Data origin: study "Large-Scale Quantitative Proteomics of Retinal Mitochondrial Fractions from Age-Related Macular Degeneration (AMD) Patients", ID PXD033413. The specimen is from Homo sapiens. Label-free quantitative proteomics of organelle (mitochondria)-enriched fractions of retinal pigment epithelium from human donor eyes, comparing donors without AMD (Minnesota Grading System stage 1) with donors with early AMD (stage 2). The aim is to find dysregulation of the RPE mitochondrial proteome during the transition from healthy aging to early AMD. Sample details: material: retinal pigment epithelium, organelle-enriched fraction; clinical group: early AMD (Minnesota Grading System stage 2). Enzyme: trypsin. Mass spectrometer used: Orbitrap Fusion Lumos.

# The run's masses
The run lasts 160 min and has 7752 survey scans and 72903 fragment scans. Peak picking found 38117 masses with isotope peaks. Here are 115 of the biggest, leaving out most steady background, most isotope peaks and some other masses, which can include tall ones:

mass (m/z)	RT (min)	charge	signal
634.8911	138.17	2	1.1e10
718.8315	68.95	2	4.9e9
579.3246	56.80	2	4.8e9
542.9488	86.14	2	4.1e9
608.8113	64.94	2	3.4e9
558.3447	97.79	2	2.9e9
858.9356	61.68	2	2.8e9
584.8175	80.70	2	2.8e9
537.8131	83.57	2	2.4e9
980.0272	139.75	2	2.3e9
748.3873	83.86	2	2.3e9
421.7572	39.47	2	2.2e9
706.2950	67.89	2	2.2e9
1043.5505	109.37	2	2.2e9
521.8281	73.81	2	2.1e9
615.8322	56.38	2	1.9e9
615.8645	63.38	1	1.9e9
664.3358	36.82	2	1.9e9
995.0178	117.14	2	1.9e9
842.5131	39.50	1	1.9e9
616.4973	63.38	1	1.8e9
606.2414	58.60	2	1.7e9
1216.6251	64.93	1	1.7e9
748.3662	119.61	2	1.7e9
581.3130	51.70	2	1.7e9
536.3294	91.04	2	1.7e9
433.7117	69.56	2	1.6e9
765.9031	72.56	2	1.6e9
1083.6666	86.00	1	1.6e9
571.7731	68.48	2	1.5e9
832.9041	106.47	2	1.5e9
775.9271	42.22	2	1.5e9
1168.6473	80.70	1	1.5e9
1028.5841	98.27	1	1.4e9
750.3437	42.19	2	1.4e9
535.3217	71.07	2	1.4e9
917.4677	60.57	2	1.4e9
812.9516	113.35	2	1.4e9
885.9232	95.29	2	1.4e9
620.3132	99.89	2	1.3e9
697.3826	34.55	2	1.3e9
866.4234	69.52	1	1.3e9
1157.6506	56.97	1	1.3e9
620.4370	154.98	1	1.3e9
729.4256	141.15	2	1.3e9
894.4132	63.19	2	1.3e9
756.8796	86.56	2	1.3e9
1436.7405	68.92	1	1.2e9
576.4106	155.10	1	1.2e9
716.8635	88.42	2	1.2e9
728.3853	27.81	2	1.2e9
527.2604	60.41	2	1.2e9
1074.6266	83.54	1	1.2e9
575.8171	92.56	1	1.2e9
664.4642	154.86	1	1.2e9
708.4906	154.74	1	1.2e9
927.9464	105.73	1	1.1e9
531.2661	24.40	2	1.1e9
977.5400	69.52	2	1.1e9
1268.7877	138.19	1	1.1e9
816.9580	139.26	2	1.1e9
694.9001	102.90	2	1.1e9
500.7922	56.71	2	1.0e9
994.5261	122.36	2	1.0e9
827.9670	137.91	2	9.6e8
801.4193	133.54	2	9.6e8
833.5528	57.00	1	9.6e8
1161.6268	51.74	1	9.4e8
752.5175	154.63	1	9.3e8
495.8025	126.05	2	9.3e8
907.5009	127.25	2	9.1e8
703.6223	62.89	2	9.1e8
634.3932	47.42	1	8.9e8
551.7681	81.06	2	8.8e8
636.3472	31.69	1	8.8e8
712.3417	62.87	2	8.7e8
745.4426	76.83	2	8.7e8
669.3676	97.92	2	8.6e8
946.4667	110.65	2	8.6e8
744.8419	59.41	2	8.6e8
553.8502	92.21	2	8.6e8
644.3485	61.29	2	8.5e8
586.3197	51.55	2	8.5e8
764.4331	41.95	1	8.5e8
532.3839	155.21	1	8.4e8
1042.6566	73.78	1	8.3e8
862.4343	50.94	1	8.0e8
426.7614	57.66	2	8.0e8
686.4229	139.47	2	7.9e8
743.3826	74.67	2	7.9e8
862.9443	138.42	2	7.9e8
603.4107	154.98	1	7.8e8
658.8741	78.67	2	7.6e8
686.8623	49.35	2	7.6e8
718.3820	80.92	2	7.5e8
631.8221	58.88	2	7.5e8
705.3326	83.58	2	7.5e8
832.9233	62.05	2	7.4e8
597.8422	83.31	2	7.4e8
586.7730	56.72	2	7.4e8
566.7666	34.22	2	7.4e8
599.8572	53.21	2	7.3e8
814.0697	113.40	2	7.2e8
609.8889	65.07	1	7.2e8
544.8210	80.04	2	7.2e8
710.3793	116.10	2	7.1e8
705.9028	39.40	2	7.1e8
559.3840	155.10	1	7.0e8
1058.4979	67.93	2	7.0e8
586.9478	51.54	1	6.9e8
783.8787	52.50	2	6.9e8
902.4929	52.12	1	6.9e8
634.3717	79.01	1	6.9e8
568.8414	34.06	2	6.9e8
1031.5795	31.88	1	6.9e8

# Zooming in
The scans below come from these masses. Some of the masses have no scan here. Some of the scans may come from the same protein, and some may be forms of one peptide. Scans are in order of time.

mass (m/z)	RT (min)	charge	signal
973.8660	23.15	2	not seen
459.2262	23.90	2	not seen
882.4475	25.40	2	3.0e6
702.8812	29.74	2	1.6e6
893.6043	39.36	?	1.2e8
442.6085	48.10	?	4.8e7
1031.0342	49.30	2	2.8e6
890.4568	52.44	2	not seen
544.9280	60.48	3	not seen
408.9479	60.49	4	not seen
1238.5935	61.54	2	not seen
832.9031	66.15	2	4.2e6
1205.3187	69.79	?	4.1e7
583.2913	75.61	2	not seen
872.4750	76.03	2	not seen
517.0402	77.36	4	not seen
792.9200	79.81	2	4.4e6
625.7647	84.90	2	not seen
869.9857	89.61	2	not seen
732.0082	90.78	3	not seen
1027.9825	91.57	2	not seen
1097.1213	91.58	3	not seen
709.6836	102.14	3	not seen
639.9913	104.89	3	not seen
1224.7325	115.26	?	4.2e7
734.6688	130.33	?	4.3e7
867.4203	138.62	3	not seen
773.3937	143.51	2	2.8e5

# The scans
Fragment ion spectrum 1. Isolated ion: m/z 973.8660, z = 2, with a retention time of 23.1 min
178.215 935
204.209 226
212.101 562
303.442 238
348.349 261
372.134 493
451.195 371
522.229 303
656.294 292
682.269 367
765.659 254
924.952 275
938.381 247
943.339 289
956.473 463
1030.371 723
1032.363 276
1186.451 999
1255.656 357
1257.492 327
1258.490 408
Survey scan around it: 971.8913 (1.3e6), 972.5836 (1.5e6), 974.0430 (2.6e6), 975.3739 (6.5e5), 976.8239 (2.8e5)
Candidate peptides: {"PNC[+57.0215]SC[+57.0215]AAGVSC[+57.0215]TC[+57.0215]AGSC[+57.0215]K": "99%"}
From: Metallothionein-1F (MT1F, P04733)
Ion assignments:
| m/z | ion |
|---|---|
| 451.195 | y4 |
| 522.229 | y5 +A |
| 682.269 | y6 +C[+57.0215] |
| 943.339 | y8 +C[+57.0215]T |
| 1030.371 | y9 +S |
| 1186.451 | y11 +GV |
| 1257.492 | y12 +A |
| 212.101 | b2 +PN |
| 372.134 | b3 +C[+57.0215] |
| 1258.490 | y12 isotope |

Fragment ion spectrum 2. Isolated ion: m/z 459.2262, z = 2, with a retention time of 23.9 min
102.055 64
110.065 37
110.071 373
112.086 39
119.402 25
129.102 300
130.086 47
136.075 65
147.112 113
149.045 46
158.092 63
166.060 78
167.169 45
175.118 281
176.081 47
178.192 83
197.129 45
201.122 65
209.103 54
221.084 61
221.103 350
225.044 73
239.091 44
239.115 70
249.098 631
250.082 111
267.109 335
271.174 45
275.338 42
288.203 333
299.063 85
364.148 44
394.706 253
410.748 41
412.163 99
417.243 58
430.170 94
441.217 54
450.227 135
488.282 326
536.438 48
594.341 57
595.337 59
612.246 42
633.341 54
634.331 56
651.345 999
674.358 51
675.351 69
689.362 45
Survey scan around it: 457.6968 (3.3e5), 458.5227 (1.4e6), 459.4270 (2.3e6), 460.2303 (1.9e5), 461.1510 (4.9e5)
Candidate peptides: {"EHYAELR": "99%"}
From: Nucleoside diphosphate kinase 3 (NME3, Q13232)
Ion assignments:
| m/z | ion |
|---|---|
| 175.118 | y1 +R |
| 288.203 | y2 +L |
| 417.243 | y3 +E |
| 488.282 | y4 +A |
| 651.345 | y5 +Y |
| 394.706 | y6++ +H |
| 267.109 | b2 +EH |
| 430.170 | b3 +Y |
| 158.092 | y1-NH3 |
| 271.174 | y2-NH3 |
| 633.341 | y5-H2O |
| 249.098 | b2-H2O |
| 412.163 | b3-H2O |
| 612.246 | b5-H2O |
| 102.055 | a1 |
| 239.115 | a2 |
| 364.148 | int. YAE |
| 110.071 | immonium H |
| 112.086 | immonium R-NH3 |
| 136.075 | immonium Y |

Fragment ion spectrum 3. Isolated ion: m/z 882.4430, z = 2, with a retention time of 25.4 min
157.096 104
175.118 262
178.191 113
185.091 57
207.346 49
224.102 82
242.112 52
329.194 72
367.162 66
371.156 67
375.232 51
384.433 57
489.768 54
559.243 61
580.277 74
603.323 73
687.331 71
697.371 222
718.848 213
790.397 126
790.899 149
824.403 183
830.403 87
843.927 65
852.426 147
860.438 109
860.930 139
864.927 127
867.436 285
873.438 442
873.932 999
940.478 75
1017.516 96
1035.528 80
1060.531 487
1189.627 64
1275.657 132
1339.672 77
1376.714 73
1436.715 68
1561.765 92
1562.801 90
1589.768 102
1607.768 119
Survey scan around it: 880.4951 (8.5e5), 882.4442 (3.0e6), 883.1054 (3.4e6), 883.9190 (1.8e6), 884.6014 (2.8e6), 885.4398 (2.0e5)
Candidate peptides: {"SPGETSKPRPFAGGGYR": "99%"}
From: NSFL1 cofactor p47 (NSFL1C, Q9UNZ2)
Ion assignments:
| m/z | ion |
|---|---|
| 175.118 | y1 +R |
| 580.277 | y6 |
| 824.403 | y8 +PF |
| 603.323 | y11++ +KPR |
| 697.371 | y13++ +TS |
| 790.397 | y15++ +GE |
| 185.091 | b2 +SP |
| 242.112 | b3 +G |
| 371.156 | b4 +E |
| 559.243 | b6 +TS |
| 687.331 | b7 +K |
| 940.478 | b9 +PR |
| 1589.768 | b16 |
| 1060.531 | y10-NH3 |
| 1275.657 | y12-NH3 |
| 1376.714 | y13-NH3 |
| 1561.765 | y15-H2O |
| 830.403 | y16-NH3++ |
| 224.102 | b3-H2O |
| 157.096 | a2 |
| 873.438 | precursor-H2O++ |
| 873.932 | precursor-NH3++ |
| 790.899 | y15++ isotope |

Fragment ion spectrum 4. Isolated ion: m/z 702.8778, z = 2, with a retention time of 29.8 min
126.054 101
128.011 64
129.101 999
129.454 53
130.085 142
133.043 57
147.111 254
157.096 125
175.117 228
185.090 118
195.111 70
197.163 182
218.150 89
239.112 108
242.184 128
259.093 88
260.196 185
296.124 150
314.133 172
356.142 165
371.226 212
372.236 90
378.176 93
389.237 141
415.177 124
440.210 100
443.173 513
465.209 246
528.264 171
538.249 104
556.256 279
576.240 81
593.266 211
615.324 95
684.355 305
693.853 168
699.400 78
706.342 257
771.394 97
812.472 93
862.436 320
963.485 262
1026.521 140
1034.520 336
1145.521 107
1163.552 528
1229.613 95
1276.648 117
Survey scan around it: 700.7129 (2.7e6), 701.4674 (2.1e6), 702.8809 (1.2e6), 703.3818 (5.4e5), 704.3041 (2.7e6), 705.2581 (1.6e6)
Candidate peptides: {"KIEATGVIQSC[+57.0215]AK": "99%"}
From: Pericentriolar material 1 protein (PCM1, Q15154)
Ion assignments:
| m/z | ion |
|---|---|
| 147.111 | y1 +K |
| 218.150 | y2 +A |
| 378.176 | y3 +C[+57.0215] |
| 465.209 | y4 +S |
| 593.266 | y5 +Q |
| 706.342 | y6 +I |
| 862.436 | y8 +GV |
| 963.485 | y9 +T |
| 1034.520 | y10 +A |
| 1163.552 | y11 +E |
| 1276.648 | y12 +I |
| 242.184 | b2 +KI |
| 371.226 | b3 +E |
| 699.400 | b7 |
| 812.472 | b8 +I |
| 129.101 | y1-H2O |
| 130.085 | y1-NH3 |
| 576.240 | y5-NH3 |
| 133.043 | immonium C(cam) |

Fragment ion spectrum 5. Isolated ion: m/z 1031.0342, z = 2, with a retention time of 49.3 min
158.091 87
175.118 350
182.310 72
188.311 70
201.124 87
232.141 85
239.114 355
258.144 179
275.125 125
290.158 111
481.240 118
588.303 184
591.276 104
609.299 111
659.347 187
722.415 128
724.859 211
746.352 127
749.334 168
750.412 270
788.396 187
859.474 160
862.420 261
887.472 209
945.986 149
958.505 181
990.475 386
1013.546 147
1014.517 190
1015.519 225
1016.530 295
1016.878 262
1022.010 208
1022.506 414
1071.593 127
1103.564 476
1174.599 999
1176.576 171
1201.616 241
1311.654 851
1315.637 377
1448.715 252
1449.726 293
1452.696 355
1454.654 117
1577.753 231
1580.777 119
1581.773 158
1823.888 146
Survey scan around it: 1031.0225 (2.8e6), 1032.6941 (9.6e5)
Candidate peptides: {"VASLLEHHALQLC[+57.0215]QQTGR": "99%"}
From: Coiled-coil domain-containing protein 22 (CCDC22, O60826)
Ion assignments:
| m/z | ion |
|---|---|
| 175.118 | y1 +R |
| 232.141 | y2 +G |
| 749.334 | y6 |
| 862.420 | y7 +L |
| 990.475 | y8 +Q |
| 1103.564 | y9 +L |
| 1174.599 | y10 +A |
| 1311.654 | y11 +H |
| 1448.715 | y12 +H |
| 724.859 | y12++ |
| 1577.753 | y13 +E |
| 945.986 | y16++ +SLL |
| 258.144 | b3 +VAS |
| 750.412 | b7 |
| 887.472 | b8 +H |
| 958.505 | b9 +A |
| 1071.593 | b10 +L |
| 158.091 | y1-NH3 |
| 722.415 | a7 |
| 859.474 | a8 |
| 201.124 | int. SL |
| 275.125 | int. HH |
| 1449.726 | y12 isotope |
Another precursor seems to contribute: HTLEQHNWNIEAAVQDR (2+), giving b2 239.114, b4 481.240, b5 609.299, y6 659.347, b6 746.352, y9 1015.519, y11 1315.637, y12 1452.696

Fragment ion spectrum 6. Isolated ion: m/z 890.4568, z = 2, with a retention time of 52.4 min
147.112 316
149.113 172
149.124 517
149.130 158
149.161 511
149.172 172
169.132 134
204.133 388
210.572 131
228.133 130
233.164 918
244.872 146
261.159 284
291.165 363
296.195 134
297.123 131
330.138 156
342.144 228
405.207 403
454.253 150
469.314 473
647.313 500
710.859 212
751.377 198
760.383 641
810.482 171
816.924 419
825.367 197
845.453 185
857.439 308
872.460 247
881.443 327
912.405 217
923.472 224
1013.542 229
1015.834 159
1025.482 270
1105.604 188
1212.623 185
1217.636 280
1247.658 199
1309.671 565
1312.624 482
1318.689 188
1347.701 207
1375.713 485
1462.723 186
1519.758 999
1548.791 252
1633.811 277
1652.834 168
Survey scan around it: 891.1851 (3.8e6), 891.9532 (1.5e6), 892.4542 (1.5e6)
Candidate peptides: {"FLGSGTGFRPIGGGAGGSGK": "99%"}
From: Exostosin-like 3 (EXTL3, O43909)
Ion assignments:
| m/z | ion |
|---|---|
| 147.112 | y1 +K |
| 204.133 | y2 +G |
| 291.165 | y3 +S |
| 647.313 | y9 |
| 760.383 | y10 +I |
| 857.439 | y11 +P |
| 1013.542 | y12 +R |
| 1217.636 | y14 +GF |
| 1318.689 | y15 +T |
| 1462.723 | y17 +SG |
| 1519.758 | y18 +G |
| 816.924 | y19++ +L |
| 261.159 | b2 +FL |
| 405.207 | b4 +GS |
| 923.472 | b9 |
| 1247.658 | b13 |
| 1375.713 | b15 +GA |
| 1633.811 | b19 |
| 751.377 | y18-H2O++ |
| 233.164 | a2 |
| 881.443 | precursor-H2O++ |
| 228.133 | int. IGG |
Another precursor seems to contribute: SSPVVSTVLSGSSGSSSTR (2+), giving y9 825.367, y10 912.405, y11 1025.482, y14 1312.624

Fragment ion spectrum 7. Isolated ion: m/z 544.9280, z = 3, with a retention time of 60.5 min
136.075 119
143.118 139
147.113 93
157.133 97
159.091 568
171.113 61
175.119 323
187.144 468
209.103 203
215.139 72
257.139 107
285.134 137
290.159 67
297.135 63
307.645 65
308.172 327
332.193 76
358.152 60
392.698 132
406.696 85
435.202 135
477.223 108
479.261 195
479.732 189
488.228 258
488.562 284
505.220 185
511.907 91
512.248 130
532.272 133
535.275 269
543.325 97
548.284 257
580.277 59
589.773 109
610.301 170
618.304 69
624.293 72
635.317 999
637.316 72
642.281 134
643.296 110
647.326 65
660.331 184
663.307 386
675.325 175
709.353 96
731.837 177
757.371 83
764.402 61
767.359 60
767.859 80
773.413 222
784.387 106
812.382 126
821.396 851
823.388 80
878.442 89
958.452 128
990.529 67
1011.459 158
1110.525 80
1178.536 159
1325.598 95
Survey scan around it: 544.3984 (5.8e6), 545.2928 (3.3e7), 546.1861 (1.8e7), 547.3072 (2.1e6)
Candidate peptides: {"VAHFGYHWSLMER": "99%"}
From: NADH dehydrogenase [ubiquinone] 1 alpha subcomplex subunit 1 (NDUFA1, O15239)
Ion assignments:
| m/z | ion |
|---|---|
| 175.119 | y1 +R |
| 435.202 | y3 +ME |
| 548.284 | y4 +L |
| 635.317 | y5 +S |
| 821.396 | y6 +W |
| 958.452 | y7 +H |
| 479.732 | y7++ |
| 1178.536 | y9 +GY |
| 589.773 | y9++ |
| 1325.598 | y10 +F |
| 663.307 | y10++ |
| 731.837 | y11++ +H |
| 488.228 | y11+++ |
| 767.359 | y12++ +A |
| 511.907 | y12+++ |
| 171.113 | b2 +VA |
| 308.172 | b3 +H |
| 675.325 | b6 +FGY |
| 812.382 | b7 +H |
| 406.696 | b7++ |
| 290.159 | b3-H2O |
| 143.118 | a2 |
| 647.326 | a6 |
| 784.387 | a7 |
| 209.103 | int. AH |
| 257.139 | int. HF-CO |
| 285.134 | int. HF |
| 358.152 | int. GYH |
| 505.220 | int. HFGY |
| 136.075 | immonium Y |
| 159.091 | immonium W |
| 488.562 | y11+++ isotope |
| 767.859 | y12++ isotope |

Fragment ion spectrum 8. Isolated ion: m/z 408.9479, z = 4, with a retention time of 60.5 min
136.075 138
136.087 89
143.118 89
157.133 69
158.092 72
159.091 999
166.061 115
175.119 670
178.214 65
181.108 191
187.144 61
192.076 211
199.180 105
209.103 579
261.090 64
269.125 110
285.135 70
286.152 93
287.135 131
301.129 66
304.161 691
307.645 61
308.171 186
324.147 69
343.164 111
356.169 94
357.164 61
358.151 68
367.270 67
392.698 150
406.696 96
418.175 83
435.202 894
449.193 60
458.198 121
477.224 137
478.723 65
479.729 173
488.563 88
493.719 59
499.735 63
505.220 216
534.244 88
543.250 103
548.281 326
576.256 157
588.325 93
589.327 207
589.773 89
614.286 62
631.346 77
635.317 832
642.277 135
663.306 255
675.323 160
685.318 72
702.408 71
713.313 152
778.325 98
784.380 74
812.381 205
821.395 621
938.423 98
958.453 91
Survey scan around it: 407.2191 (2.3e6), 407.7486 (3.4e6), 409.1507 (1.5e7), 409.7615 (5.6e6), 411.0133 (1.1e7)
Same neutral mass as scan 7, at another charge and at about the same time. Recurring here: scan 7's y3, y4, y5, y6, y7, y7++, y9++ and y10++.
Candidate peptides: {"VAHFGYHWSLMER": "99%"}
From: NADH dehydrogenase [ubiquinone] 1 alpha subcomplex subunit 1 (NDUFA1, O15239)
Ion assignments:
| m/z | ion |
|---|---|
| 175.119 | y1 +R |
| 304.161 | y2 +E |
| 435.202 | y3 +M |
| 548.281 | y4 +L |
| 635.317 | y5 +S |
| 821.395 | y6 +W |
| 958.453 | y7 +H |
| 479.729 | y7++ |
| 589.773 | y9++ +GY |
| 663.306 | y10++ +F |
| 308.171 | b3 +VAH |
| 675.323 | b6 +FGY |
| 812.381 | b7 +H |
| 406.696 | b7++ |
| 499.735 | b8++ +W |
| 543.250 | b9++ +S |
| 158.092 | y1-NH3 |
| 286.152 | y2-H2O |
| 287.135 | y2-NH3 |
| 418.175 | y3-NH3 |
| 534.244 | b9-H2O++ |
| 143.118 | a2 |
| 181.108 | int. AH-CO |
| 209.103 | int. AH |
| 261.090 | int. ME |
| 285.135 | int. HF |
| 301.129 | int. YH |
| 324.147 | int. HW |
| 356.169 | int. AHF |
| 358.151 | int. GYH |
| 505.220 | int. HFGY |
| 136.075 | immonium Y |
| 159.091 | immonium W |

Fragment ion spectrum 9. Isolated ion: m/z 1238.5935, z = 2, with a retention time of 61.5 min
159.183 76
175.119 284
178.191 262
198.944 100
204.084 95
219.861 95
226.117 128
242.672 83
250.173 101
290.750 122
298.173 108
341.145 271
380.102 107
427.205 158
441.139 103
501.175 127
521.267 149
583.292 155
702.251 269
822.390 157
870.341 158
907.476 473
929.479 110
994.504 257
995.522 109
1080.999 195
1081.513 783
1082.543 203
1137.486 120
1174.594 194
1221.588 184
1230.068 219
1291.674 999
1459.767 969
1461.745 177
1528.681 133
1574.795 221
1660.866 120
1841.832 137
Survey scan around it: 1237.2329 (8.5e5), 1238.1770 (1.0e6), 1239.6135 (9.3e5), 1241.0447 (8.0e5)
Candidate peptides: {"TTLPQDC[+57.0215]SNPAPLSSPLNGVHDR": "90%"}
From: Beta-galactosidase (GLB1, P16278)
Ion assignments:
| m/z | ion |
|---|---|
| 175.119 | y1 +R |
| 427.205 | y3 +HD |
| 583.292 | y5 +GV |
| 907.476 | y8 +PLN |
| 994.504 | y9 +S |
| 1291.674 | y12 +PLS |
| 1459.767 | y14 +PA |
| 1080.999 | y20++ |
| 298.173 | b3-H2O |
| 1230.068 | precursor-NH3++ |
| 226.117 | int. PQ |
| 341.145 | int. PQD |
| 501.175 | int. PQDC[+57.0215] |
| 702.251 | int. PQDC[+57.0215]SN |

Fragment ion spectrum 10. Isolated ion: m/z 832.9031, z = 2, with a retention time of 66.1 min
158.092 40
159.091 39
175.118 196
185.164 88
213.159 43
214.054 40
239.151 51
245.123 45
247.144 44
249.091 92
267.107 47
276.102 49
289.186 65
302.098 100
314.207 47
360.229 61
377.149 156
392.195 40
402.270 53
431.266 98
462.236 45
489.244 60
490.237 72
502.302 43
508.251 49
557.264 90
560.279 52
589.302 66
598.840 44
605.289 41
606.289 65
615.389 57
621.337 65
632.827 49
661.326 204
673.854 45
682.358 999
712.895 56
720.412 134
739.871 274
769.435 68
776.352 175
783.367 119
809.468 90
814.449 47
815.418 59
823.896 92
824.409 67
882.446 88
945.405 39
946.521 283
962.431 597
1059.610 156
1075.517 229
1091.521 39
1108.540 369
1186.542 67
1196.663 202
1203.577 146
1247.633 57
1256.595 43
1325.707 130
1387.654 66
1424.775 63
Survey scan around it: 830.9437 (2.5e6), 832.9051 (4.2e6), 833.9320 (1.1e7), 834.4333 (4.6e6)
Candidate peptides: {"ADDVRPEVTWSFSR": "99%"}
From: Prostaglandin F2 receptor negative regulator (PTGFRN, Q9P2B2)
Ion assignments:
| m/z | ion |
|---|---|
| 175.118 | y1 +R |
| 1108.540 | y9 |
| 632.827 | y10++ +R |
| 682.358 | y11++ +V |
| 739.871 | y12++ +D |
| 302.098 | b3 +ADD |
| 557.264 | b5 +VR |
| 783.367 | b7 +PE |
| 882.446 | b8 +V |
| 1256.595 | b11 +TWS |
| 158.092 | y1-NH3 |
| 245.123 | y2-NH3 |
| 392.195 | y3-NH3 |
| 1091.521 | y9-NH3 |
| 1247.633 | y10-NH3 |
| 673.854 | y11-NH3++ |
| 823.896 | precursor-H2O++ |
| 159.091 | immonium W |

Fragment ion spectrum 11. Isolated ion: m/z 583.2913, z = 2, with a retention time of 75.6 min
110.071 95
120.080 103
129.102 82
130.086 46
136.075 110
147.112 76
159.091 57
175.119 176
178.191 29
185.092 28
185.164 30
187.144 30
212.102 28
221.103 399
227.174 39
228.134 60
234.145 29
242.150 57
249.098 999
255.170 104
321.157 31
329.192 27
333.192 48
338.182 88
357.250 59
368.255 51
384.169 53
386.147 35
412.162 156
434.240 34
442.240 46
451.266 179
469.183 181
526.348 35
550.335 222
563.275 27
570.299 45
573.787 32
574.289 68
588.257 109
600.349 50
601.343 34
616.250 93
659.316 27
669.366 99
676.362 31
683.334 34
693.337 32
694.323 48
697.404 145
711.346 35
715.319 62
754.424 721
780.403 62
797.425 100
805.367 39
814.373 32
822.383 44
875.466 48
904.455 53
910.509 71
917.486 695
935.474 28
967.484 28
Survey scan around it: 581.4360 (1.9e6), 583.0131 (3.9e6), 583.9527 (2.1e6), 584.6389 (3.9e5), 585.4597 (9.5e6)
Candidate peptides: {"[-17.0265]-QHYGFVLYR": "99%"}
From: Beta-galactosidase (GLB1, P16278)
Ion assignments:
| m/z | ion |
|---|---|
| 175.119 | y1 +R |
| 338.182 | y2 +Y |
| 451.266 | y3 +L |
| 550.335 | y4 +V |
| 697.404 | y5 +F |
| 754.424 | y6 +G |
| 917.486 | y7 +Y |
| 249.098 | b2 +[-17.0265]-QH |
| 412.162 | b3 +Y |
| 469.183 | b4 +G |
| 616.250 | b5 +F |
| 715.319 | b6 +V |
| 321.157 | y2-NH3 |
| 434.240 | y3-NH3 |
| 221.103 | a2 |
| 384.169 | a3 |
| 588.257 | a5 |
| 574.289 | precursor-H2O++ |
| 110.071 | immonium H |
| 120.080 | immonium F |
| 136.075 | immonium Y |

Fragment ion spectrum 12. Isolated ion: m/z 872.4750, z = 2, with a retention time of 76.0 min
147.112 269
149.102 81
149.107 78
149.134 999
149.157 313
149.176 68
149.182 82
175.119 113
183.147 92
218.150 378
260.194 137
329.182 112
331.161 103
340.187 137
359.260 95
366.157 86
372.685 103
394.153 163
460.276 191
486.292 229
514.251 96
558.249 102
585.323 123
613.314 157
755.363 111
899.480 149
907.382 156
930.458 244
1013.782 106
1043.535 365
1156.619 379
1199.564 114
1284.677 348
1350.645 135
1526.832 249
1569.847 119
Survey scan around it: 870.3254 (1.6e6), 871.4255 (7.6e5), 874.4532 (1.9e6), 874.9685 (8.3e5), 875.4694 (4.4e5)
Candidate peptides: {"IRESVSEELLQLEAK": "90%"}
From: Exostosin-like 3 (EXTL3, O43909)
Ion assignments:
| m/z | ion |
|---|---|
| 147.112 | y1 +K |
| 218.150 | y2 +A |
| 460.276 | y4 +LE |
| 930.458 | b8 |
| 1043.535 | b9 +L |
| 1156.619 | b10 +L |
| 1284.677 | b11 +Q |
| 329.182 | y3-H2O |

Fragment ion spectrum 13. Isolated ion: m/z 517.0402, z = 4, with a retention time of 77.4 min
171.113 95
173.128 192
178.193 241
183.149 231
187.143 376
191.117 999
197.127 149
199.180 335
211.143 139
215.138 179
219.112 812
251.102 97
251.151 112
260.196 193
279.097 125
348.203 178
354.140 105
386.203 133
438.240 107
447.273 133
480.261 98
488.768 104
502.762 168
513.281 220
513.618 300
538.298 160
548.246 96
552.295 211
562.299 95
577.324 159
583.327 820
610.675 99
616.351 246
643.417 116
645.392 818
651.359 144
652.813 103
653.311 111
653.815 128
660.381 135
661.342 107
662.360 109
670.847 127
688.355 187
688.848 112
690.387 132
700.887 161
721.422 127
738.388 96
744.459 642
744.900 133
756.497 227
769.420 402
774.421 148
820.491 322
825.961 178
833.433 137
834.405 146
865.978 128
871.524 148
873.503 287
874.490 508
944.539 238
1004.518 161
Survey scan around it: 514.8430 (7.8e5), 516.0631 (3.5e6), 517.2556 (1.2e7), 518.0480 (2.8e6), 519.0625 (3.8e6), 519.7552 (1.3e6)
Candidate peptides: {"FAVPLHVDKNAEVGTNLIK": "99%"}
From: Beta,beta-carotene 15,15'-dioxygenase (BCO1, Q9HAY6)
Ion assignments:
| m/z | ion |
|---|---|
| 260.196 | y2 +IK |
| 187.143 | y3++ +L |
| 645.392 | y6 +GTN |
| 744.459 | y7 +V |
| 873.503 | y8 +E |
| 944.539 | y9 +A |
| 651.359 | y12++ +DKN |
| 700.887 | y13++ +V |
| 769.420 | y14++ +H |
| 513.281 | y14+++ |
| 825.961 | y15++ +L |
| 874.490 | y16++ +P |
| 583.327 | y16+++ |
| 616.351 | y17+++ +V |
| 219.112 | b2 +FA |
| 661.342 | b12++ |
| 865.978 | y16-NH3++ |
| 191.117 | a2 |
| 171.113 | int. AV |
| 183.149 | int. PL-CO |
| 197.127 | int. VP |
| 211.143 | int. PL |
| 251.151 | int. LH |
| 348.203 | int. PLH |
| 386.203 | int. GTNL |
| 447.273 | int. VPLH |
| 562.299 | int. PLHVD |
| 690.387 | int. PLHVDK |
| 513.618 | y14+++ isotope |

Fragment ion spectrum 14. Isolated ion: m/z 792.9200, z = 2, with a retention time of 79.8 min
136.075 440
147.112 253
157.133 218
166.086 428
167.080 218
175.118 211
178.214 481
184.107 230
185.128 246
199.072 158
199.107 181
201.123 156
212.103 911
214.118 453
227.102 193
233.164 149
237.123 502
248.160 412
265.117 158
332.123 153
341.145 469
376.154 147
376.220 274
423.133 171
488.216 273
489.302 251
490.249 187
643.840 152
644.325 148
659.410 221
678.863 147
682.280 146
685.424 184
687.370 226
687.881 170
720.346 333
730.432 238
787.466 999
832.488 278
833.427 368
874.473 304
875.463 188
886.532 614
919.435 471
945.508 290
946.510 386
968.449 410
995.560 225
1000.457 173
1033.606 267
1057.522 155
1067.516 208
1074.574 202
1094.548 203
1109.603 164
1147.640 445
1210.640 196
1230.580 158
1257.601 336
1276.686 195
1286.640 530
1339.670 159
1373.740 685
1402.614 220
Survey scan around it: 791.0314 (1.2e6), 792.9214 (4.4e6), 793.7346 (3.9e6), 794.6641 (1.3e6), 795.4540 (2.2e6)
Candidate peptides: {"PNPENFVGAGIIQTK": "99%"}
From: AP-2 complex subunit alpha-1 (AP2A1, O95782)
Ion assignments:
| m/z | ion |
|---|---|
| 147.112 | y1 +K |
| 248.160 | y2 +T |
| 376.220 | y3 +Q |
| 489.302 | y4 +I |
| 659.410 | y6 +GI |
| 787.466 | y8 +GA |
| 886.532 | y9 +V |
| 1033.606 | y10 +F |
| 1147.640 | y11 +N |
| 1276.686 | y12 +E |
| 1373.740 | y13 +P |
| 687.370 | y13++ |
| 212.103 | b2 +PN |
| 678.863 | y13-NH3++ |
| 682.280 | b6-NH3 |
| 184.107 | a2 |
| 341.145 | int. NPE |
| 488.216 | int. PENF |

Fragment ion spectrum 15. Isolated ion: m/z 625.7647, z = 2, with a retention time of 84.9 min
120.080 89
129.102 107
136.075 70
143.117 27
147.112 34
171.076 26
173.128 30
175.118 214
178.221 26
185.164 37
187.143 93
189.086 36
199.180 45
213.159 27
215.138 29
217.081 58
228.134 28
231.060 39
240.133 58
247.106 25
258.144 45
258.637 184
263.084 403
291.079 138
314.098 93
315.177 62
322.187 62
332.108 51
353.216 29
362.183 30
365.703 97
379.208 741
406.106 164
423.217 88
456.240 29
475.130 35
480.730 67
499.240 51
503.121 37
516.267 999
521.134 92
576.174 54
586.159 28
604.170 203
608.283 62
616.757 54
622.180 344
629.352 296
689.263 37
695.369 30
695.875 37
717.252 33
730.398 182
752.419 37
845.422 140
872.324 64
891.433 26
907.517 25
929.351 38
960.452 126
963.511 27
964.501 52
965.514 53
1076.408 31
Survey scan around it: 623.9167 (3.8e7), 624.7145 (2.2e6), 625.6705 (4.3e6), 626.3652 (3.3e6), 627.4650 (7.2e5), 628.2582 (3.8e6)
Candidate peptides: {"C[+39.9949]FDDTIHGFR": "75%", "anything else": "25%"}
From: Oxysterol-binding protein-related protein 1 (OSBPL1A, Q9BXW6), if the peptide is right
Ion assignments:
| m/z | ion |
|---|---|
| 175.118 | y1 +R |
| 322.187 | y2 +F |
| 379.208 | y3 +G |
| 516.267 | y4 +H |
| 629.352 | y5 +I |
| 315.177 | y5++ |
| 730.398 | y6 +T |
| 365.703 | y6++ |
| 845.422 | y7 +D |
| 423.217 | y7++ |
| 960.452 | y8 +D |
| 480.730 | y8++ |
| 291.079 | b2 +C[+39.9949]F |
| 406.106 | b3 +D |
| 521.134 | b4 +D |
| 622.180 | b5 +T |
| 872.324 | b7 +IH |
| 929.351 | b8 +G |
| 1076.408 | b9 +F |
| 362.183 | y3-NH3 |
| 499.240 | y4-NH3 |
| 503.121 | b4-H2O |
| 604.170 | b5-H2O |
| 717.252 | b6-H2O |
| 263.084 | a2 |
| 616.757 | precursor-H2O++ |
| 187.143 | int. TI-CO |
| 189.086 | int. DT-CO |
| 215.138 | int. TI |
| 217.081 | int. DT |
| 231.060 | int. DD |
| 314.098 | int. DDT-H2O |
| 332.108 | int. DDT |
| 120.080 | immonium F |

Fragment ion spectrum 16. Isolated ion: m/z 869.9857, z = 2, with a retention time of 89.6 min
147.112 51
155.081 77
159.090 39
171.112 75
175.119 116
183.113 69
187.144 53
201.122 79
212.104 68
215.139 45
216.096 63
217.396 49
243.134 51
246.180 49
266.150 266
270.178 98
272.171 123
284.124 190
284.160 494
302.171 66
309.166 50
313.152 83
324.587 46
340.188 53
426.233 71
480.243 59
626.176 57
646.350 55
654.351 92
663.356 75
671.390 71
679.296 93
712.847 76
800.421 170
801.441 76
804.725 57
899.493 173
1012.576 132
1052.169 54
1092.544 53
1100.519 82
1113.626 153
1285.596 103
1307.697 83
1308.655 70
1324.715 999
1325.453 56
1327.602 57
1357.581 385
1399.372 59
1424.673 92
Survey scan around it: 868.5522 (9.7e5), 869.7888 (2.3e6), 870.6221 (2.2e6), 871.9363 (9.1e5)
Candidate peptides: {"VTTLPNTLVENTALPR": "99%"}
From: Patatin-like phospholipase domain-containing protein 7 (PNPLA7, Q6ZV29)
Ion assignments:
| m/z | ion |
|---|---|
| 175.119 | y1 +R |
| 272.171 | y2 +P |
| 671.390 | y6 |
| 800.421 | y7 +E |
| 899.493 | y8 +V |
| 1012.576 | y9 +L |
| 1113.626 | y10 +T |
| 1324.715 | y12 +PN |
| 201.122 | b2 +VT |
| 302.171 | b3 +T |
| 654.351 | y6-NH3 |
| 1307.697 | y12-NH3 |
| 183.113 | b2-H2O |
| 284.160 | b3-H2O |
| 187.144 | int. TL-CO |
| 212.104 | int. PN |
| 215.139 | int. TL |
| 216.096 | int. NT |
| 313.152 | int. PNT |
| 426.233 | int. TLPN |

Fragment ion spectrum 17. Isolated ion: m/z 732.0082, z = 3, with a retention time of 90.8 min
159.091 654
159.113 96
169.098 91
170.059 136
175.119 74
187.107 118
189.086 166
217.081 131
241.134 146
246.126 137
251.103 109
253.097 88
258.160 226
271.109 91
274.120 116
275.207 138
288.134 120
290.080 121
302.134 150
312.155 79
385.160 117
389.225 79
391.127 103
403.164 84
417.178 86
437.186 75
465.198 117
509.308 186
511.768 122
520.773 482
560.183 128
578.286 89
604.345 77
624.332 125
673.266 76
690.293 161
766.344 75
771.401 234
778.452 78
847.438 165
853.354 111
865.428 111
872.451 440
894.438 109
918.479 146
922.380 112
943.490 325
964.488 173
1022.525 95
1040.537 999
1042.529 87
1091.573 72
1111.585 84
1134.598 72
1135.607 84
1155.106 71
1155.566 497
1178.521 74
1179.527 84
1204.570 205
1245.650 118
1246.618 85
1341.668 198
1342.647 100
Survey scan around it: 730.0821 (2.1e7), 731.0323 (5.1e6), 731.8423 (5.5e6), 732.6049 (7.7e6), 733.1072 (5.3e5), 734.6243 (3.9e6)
Candidate peptides: {"WTEC[+57.0215]LYSVDPATFDAYKK": "99%"}
From: Oxysterol-binding protein-related protein 1 (OSBPL1A, Q9BXW6)
Ion assignments:
| m/z | ion |
|---|---|
| 275.207 | y2 +KK |
| 509.308 | y4 +AY |
| 624.332 | y5 +D |
| 771.401 | y6 +F |
| 872.451 | y7 +T |
| 943.490 | y8 +A |
| 1040.537 | y9 +P |
| 520.773 | y9++ |
| 1155.566 | y10 +D |
| 578.286 | y10++ |
| 1341.668 | y12 +SV |
| 288.134 | b2 +WT |
| 417.178 | b3 +E |
| 690.293 | b5 +C[+57.0215]L |
| 853.354 | b6 +Y |
| 1022.525 | y9-H2O |
| 511.768 | y9-H2O++ |
| 922.380 | b7-H2O |
| 159.113 | int. SV-CO |
| 169.098 | int. PA |
| 187.107 | int. SV |
| 246.126 | int. C[+57.0215]L-CO |
| 251.103 | int. YS |
| 274.120 | int. C[+57.0215]L |
| 290.080 | int. EC[+57.0215] |
| 302.134 | int. SVD |
| 312.155 | int. VDP |
| 391.127 | int. TEC[+57.0215] |
| 403.164 | int. EC[+57.0215]L |
| 437.186 | int. C[+57.0215]LY |
| 465.198 | int. YSVD |
| 159.091 | immonium W |

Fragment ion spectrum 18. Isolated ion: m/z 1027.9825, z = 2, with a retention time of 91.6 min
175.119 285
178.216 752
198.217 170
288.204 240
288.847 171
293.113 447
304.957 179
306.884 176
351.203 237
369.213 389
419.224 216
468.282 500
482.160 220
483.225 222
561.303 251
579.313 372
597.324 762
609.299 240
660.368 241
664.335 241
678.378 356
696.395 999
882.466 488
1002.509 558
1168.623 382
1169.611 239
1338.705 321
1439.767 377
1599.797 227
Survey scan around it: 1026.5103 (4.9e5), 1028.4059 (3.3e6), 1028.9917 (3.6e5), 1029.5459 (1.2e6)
Candidate peptides: {"YEYC[+57.0215]TGLAEYLQFNKR": "90%"}
From: Platelet-activating factor acetylhydrolase 2, cytoplasmic (PAFAH2, Q99487)
Ion assignments:
| m/z | ion |
|---|---|
| 175.119 | y1 +R |
| 1168.623 | y9 |
| 1338.705 | y11 +GL |
| 1439.767 | y12 +T |
| 1599.797 | y13 +C[+57.0215] |
| 293.113 | b2 +YE |

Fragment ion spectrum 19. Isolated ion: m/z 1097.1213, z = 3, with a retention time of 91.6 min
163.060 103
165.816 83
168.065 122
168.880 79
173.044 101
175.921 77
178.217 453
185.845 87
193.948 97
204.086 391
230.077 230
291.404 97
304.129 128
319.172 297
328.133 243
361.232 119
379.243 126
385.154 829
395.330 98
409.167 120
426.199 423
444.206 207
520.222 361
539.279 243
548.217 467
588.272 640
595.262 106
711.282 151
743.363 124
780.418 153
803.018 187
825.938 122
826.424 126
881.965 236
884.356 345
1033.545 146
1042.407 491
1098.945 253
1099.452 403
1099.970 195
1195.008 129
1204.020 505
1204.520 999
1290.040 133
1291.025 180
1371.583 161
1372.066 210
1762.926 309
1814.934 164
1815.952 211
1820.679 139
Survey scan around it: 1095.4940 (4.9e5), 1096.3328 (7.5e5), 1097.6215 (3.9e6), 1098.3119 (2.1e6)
Candidate peptides: {"C[+39.9949]LAGYYGDPIIGSGDHC[+57.0215]RPC[+57.0215]PC[+57.0215]PDGPDSGR": "40%", "anything else": "60%"}
From: Laminin subunit beta-1 (LAMB1, P07942), if the peptide is right
Ion assignments:
| m/z | ion |
|---|---|
| 319.172 | y3 +SGR |
| 588.272 | y6 +GPD |
| 884.356 | y15++ |
| 1042.407 | y19++ |
| 1098.945 | y20++ +I |
| 1204.020 | y22++ +PI |
| 1290.040 | y24++ +GD |
| 1371.583 | y25++ +Y |
| 328.133 | b3 +C[+39.9949]LA |
| 385.154 | b4 +G |
| 548.217 | b5 +Y |
| 711.282 | b6 +Y |
| 1195.008 | y22-H2O++ |
| 520.222 | a5 |
| 1099.452 | y20++ isotope |
| 1204.520 | y22++ isotope |

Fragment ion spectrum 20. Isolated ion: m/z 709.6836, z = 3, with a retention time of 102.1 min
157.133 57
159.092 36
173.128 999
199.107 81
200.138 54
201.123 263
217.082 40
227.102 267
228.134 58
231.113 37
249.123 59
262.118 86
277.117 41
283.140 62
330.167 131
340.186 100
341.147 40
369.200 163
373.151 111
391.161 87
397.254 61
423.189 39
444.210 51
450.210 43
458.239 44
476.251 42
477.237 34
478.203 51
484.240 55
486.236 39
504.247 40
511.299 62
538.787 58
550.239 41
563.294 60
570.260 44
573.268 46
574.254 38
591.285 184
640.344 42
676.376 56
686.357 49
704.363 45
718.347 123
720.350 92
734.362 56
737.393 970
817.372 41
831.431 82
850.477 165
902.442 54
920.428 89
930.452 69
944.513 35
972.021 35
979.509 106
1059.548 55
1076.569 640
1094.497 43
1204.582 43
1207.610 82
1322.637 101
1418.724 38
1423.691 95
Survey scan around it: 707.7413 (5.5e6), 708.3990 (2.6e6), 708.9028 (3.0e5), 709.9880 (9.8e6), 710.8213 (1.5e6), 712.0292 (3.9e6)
Candidate peptides: {"TVEFNLTDMPEIPENHLK": "99%"}
From: Bestrophin-1 (BEST1, O76090)
Ion assignments:
| m/z | ion |
|---|---|
| 397.254 | y3 +HLK |
| 511.299 | y4 +N |
| 640.344 | y5 +E |
| 737.393 | y6 +P |
| 369.200 | y6++ |
| 850.477 | y7 +I |
| 979.509 | y8 +E |
| 1076.569 | y9 +P |
| 538.787 | y9++ |
| 1207.610 | y10 +M |
| 1322.637 | y11 +D |
| 1423.691 | y12 +T |
| 201.123 | b2 +TV |
| 330.167 | b3 +E |
| 477.237 | b4 +F |
| 591.285 | b5 +N |
| 704.363 | b6 +L |
| 920.428 | b8 +TD |
| 1059.548 | y9-NH3 |
| 573.268 | b5-H2O |
| 574.254 | b5-NH3 |
| 686.357 | b6-H2O |
| 902.442 | b8-H2O |
| 173.128 | a2 |
| 199.107 | int. PE-CO |
| 200.138 | int. NL-CO |
| 217.082 | int. TD |
| 227.102 | int. PE |
| 228.134 | int. NL |
| 249.123 | int. EF-CO |
| 262.118 | int. FN |
| 277.117 | int. EF |
| 340.186 | int. PEI |
| 341.147 | int. PEN |
| 373.151 | int. EFN-H2O |
| 391.161 | int. EFN |
| 444.210 | int. NLTD |
| 476.251 | int. FNLT |
| 478.203 | int. PENH |
| 504.247 | int. EFNL |
Another precursor seems to contribute: ALPGQLKPFETLLSQNQGGK (3+), giving y7 718.347, y8 831.431, y9 944.513, y13 1418.724

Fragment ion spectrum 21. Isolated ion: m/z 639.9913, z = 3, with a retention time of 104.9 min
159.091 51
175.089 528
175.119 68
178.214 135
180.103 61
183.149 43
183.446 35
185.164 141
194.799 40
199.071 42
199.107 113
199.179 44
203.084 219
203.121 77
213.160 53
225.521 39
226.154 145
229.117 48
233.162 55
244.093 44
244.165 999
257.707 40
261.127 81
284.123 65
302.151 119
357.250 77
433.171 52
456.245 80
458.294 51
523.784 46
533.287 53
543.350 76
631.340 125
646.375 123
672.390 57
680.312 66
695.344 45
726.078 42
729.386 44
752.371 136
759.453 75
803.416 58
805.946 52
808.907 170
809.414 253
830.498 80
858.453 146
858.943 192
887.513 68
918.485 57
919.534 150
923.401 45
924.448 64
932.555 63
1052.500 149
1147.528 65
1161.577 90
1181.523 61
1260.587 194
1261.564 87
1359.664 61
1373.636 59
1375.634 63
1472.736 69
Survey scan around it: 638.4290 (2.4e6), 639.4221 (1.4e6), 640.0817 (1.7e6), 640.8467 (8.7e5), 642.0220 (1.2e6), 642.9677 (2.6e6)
Candidate peptides: {"AMVLNEVDKDMESVIPK": "99%"}
From: Oxysterol-binding protein-related protein 1 (OSBPL1A, Q9BXW6)
Ion assignments:
| m/z | ion |
|---|---|
| 244.165 | y2 +PK |
| 357.250 | y3 +I |
| 543.350 | y5 +SV |
| 672.390 | y6 +E |
| 523.784 | y9++ +KDM |
| 1161.577 | y10 +D |
| 695.344 | y12++ +EV |
| 752.371 | y13++ +N |
| 808.907 | y14++ +L |
| 858.453 | y15++ +V |
| 203.084 | b2 +AM |
| 302.151 | b3 +V |
| 1375.634 | b12 |
| 226.154 | y2-H2O |
| 175.089 | a2 |
| 185.164 | int. VL-CO |
| 213.160 | int. VL |
| 229.117 | int. EV |
| 244.093 | int. NE |
| 456.245 | int. VLNE |
| 809.414 | y14++ isotope |

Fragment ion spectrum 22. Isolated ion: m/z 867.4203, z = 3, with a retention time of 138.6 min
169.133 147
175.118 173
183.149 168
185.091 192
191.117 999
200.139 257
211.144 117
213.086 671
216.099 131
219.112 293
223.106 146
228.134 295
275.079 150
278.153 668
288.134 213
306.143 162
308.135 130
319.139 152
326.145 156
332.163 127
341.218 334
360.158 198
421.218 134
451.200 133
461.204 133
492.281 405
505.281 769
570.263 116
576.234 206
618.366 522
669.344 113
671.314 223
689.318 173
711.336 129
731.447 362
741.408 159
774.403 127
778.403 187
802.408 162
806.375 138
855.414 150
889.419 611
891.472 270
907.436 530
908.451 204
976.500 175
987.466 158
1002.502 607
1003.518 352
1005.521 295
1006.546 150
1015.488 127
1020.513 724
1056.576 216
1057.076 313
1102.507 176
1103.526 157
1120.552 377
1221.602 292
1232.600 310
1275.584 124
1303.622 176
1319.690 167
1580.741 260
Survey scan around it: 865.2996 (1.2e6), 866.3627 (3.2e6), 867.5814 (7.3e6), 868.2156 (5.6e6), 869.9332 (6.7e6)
Candidate peptides: {"AFSYLSHTIPDFTDNC[+57.0215]LINIMK": "99%"}
From: Beta,beta-carotene 15,15'-dioxygenase (BCO1, Q9HAY6)
Ion assignments:
| m/z | ion |
|---|---|
| 278.153 | y2 +MK |
| 505.281 | y4 +NI |
| 618.366 | y5 +I |
| 731.447 | y6 +L |
| 891.472 | y7 +C[+57.0215] |
| 1005.521 | y8 +N |
| 1120.552 | y9 +D |
| 1221.602 | y10 +T |
| 1580.741 | y13 +PDF |
| 219.112 | b2 +AF |
| 306.143 | b3 +S |
| 806.375 | b7 |
| 907.436 | b8 +T |
| 1020.513 | b9 +I |
| 1232.600 | b11 +PD |
| 1103.526 | y9-NH3 |
| 288.134 | b3-H2O |
| 451.200 | b4-H2O |
| 889.419 | b8-H2O |
| 1002.502 | b9-H2O |
| 191.117 | a2 |
| 183.149 | int. IP-CO |
| 185.091 | int. PD-CO |
| 200.139 | int. IN-CO |
| 211.144 | int. IP |
| 213.086 | int. PD |
| 228.134 | int. IN |
| 275.079 | int. NC[+57.0215] |
| 308.135 | int. SHT-H2O |
| 326.145 | int. SHT |
| 341.218 | int. LIN |
| 360.158 | int. PDF |
| 461.204 | int. PDFT |

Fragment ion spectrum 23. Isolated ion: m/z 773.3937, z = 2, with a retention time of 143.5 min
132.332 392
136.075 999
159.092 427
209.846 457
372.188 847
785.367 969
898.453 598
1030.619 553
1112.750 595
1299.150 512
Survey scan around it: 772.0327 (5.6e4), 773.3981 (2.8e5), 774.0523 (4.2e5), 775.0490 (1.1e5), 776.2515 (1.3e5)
Candidate peptides: {"[-17.0265]-QLFLYLSAEYSTK": "90%"}
From: Signal peptidase complex subunit 3 (SPCS3, P61009)
Ion assignments:
| m/z | ion |
|---|---|
| 785.367 | y7 |
| 898.453 | y8 +L |
| 372.188 | b3 +[-17.0265]-QLF |
| 136.075 | immonium Y |

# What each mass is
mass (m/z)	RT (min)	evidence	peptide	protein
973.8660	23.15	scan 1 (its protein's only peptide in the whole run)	PNC[+57.0215]SC[+57.0215]AAGVSC[+57.0215]TC[+57.0215]AGSC[+57.0215]K	MT1F (rests on one peptide)
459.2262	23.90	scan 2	EHYAELR	NME3
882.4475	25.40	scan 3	SPGETSKPRPFAGGGYR	NSFL1C
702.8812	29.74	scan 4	KIEATGVIQSC[+57.0215]AK	PCM1
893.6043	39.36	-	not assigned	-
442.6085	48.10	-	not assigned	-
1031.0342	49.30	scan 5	VASLLEHHALQLC[+57.0215]QQTGR	CCDC22
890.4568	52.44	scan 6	FLGSGTGFRPIGGGAGGSGK	EXTL3
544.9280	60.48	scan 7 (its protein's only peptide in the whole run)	VAHFGYHWSLMER	NDUFA1 (rests on one peptide)
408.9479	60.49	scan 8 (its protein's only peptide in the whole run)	VAHFGYHWSLMER	NDUFA1 (rests on one peptide)
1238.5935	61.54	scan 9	TTLPQDC[+57.0215]SNPAPLSSPLNGVHDR	GLB1
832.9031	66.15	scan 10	ADDVRPEVTWSFSR	PTGFRN
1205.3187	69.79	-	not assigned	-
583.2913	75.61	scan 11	[-17.0265]-QHYGFVLYR	GLB1
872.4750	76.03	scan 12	IRESVSEELLQLEAK	EXTL3
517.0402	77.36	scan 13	FAVPLHVDKNAEVGTNLIK	BCO1
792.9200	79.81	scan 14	PNPENFVGAGIIQTK	AP2A1
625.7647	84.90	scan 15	C[+39.9949]FDDTIHGFR (uncertain)	OSBPL1A, if the peptide is right
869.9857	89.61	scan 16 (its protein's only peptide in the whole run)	VTTLPNTLVENTALPR	PNPLA7 (rests on one peptide)
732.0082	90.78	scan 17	WTEC[+57.0215]LYSVDPATFDAYKK	OSBPL1A
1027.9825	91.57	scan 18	YEYC[+57.0215]TGLAEYLQFNKR	PAFAH2
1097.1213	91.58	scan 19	C[+39.9949]LAGYYGDPIIGSGDHC[+57.0215]RPC[+57.0215]PC[+57.0215]PDGPDSGR (only a guess)	LAMB1, if the peptide is right
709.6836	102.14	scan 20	TVEFNLTDMPEIPENHLK	BEST1
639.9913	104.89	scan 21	AMVLNEVDKDMESVIPK	OSBPL1A
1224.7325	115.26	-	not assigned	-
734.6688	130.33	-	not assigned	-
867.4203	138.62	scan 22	AFSYLSHTIPDFTDNC[+57.0215]LINIMK	BCO1
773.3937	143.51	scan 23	[-17.0265]-QLFLYLSAEYSTK	SPCS3

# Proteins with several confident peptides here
- Scans 6 and 12: 2 peptides of Exostosin-like 3 (EXTL3, O43909). These scans cover residues 85-99 and 629-648 of its 919 residues.
- Scans 9 and 11: 2 peptides of Beta-galactosidase (GLB1, P16278). These scans cover residues 411-442 of its 677 residues.
- Scans 13 and 22: 2 peptides of Beta,beta-carotene 15,15'-dioxygenase (BCO1, Q9HAY6). These scans cover residues 109-130 and 359-377 of its 547 residues.
- Scans 17 and 21: 2 peptides of Oxysterol-binding protein-related protein 1 (OSBPL1A, Q9BXW6). These scans cover residues 775-792 and 853-869 of its 950 residues. Scan 15 may belong here too.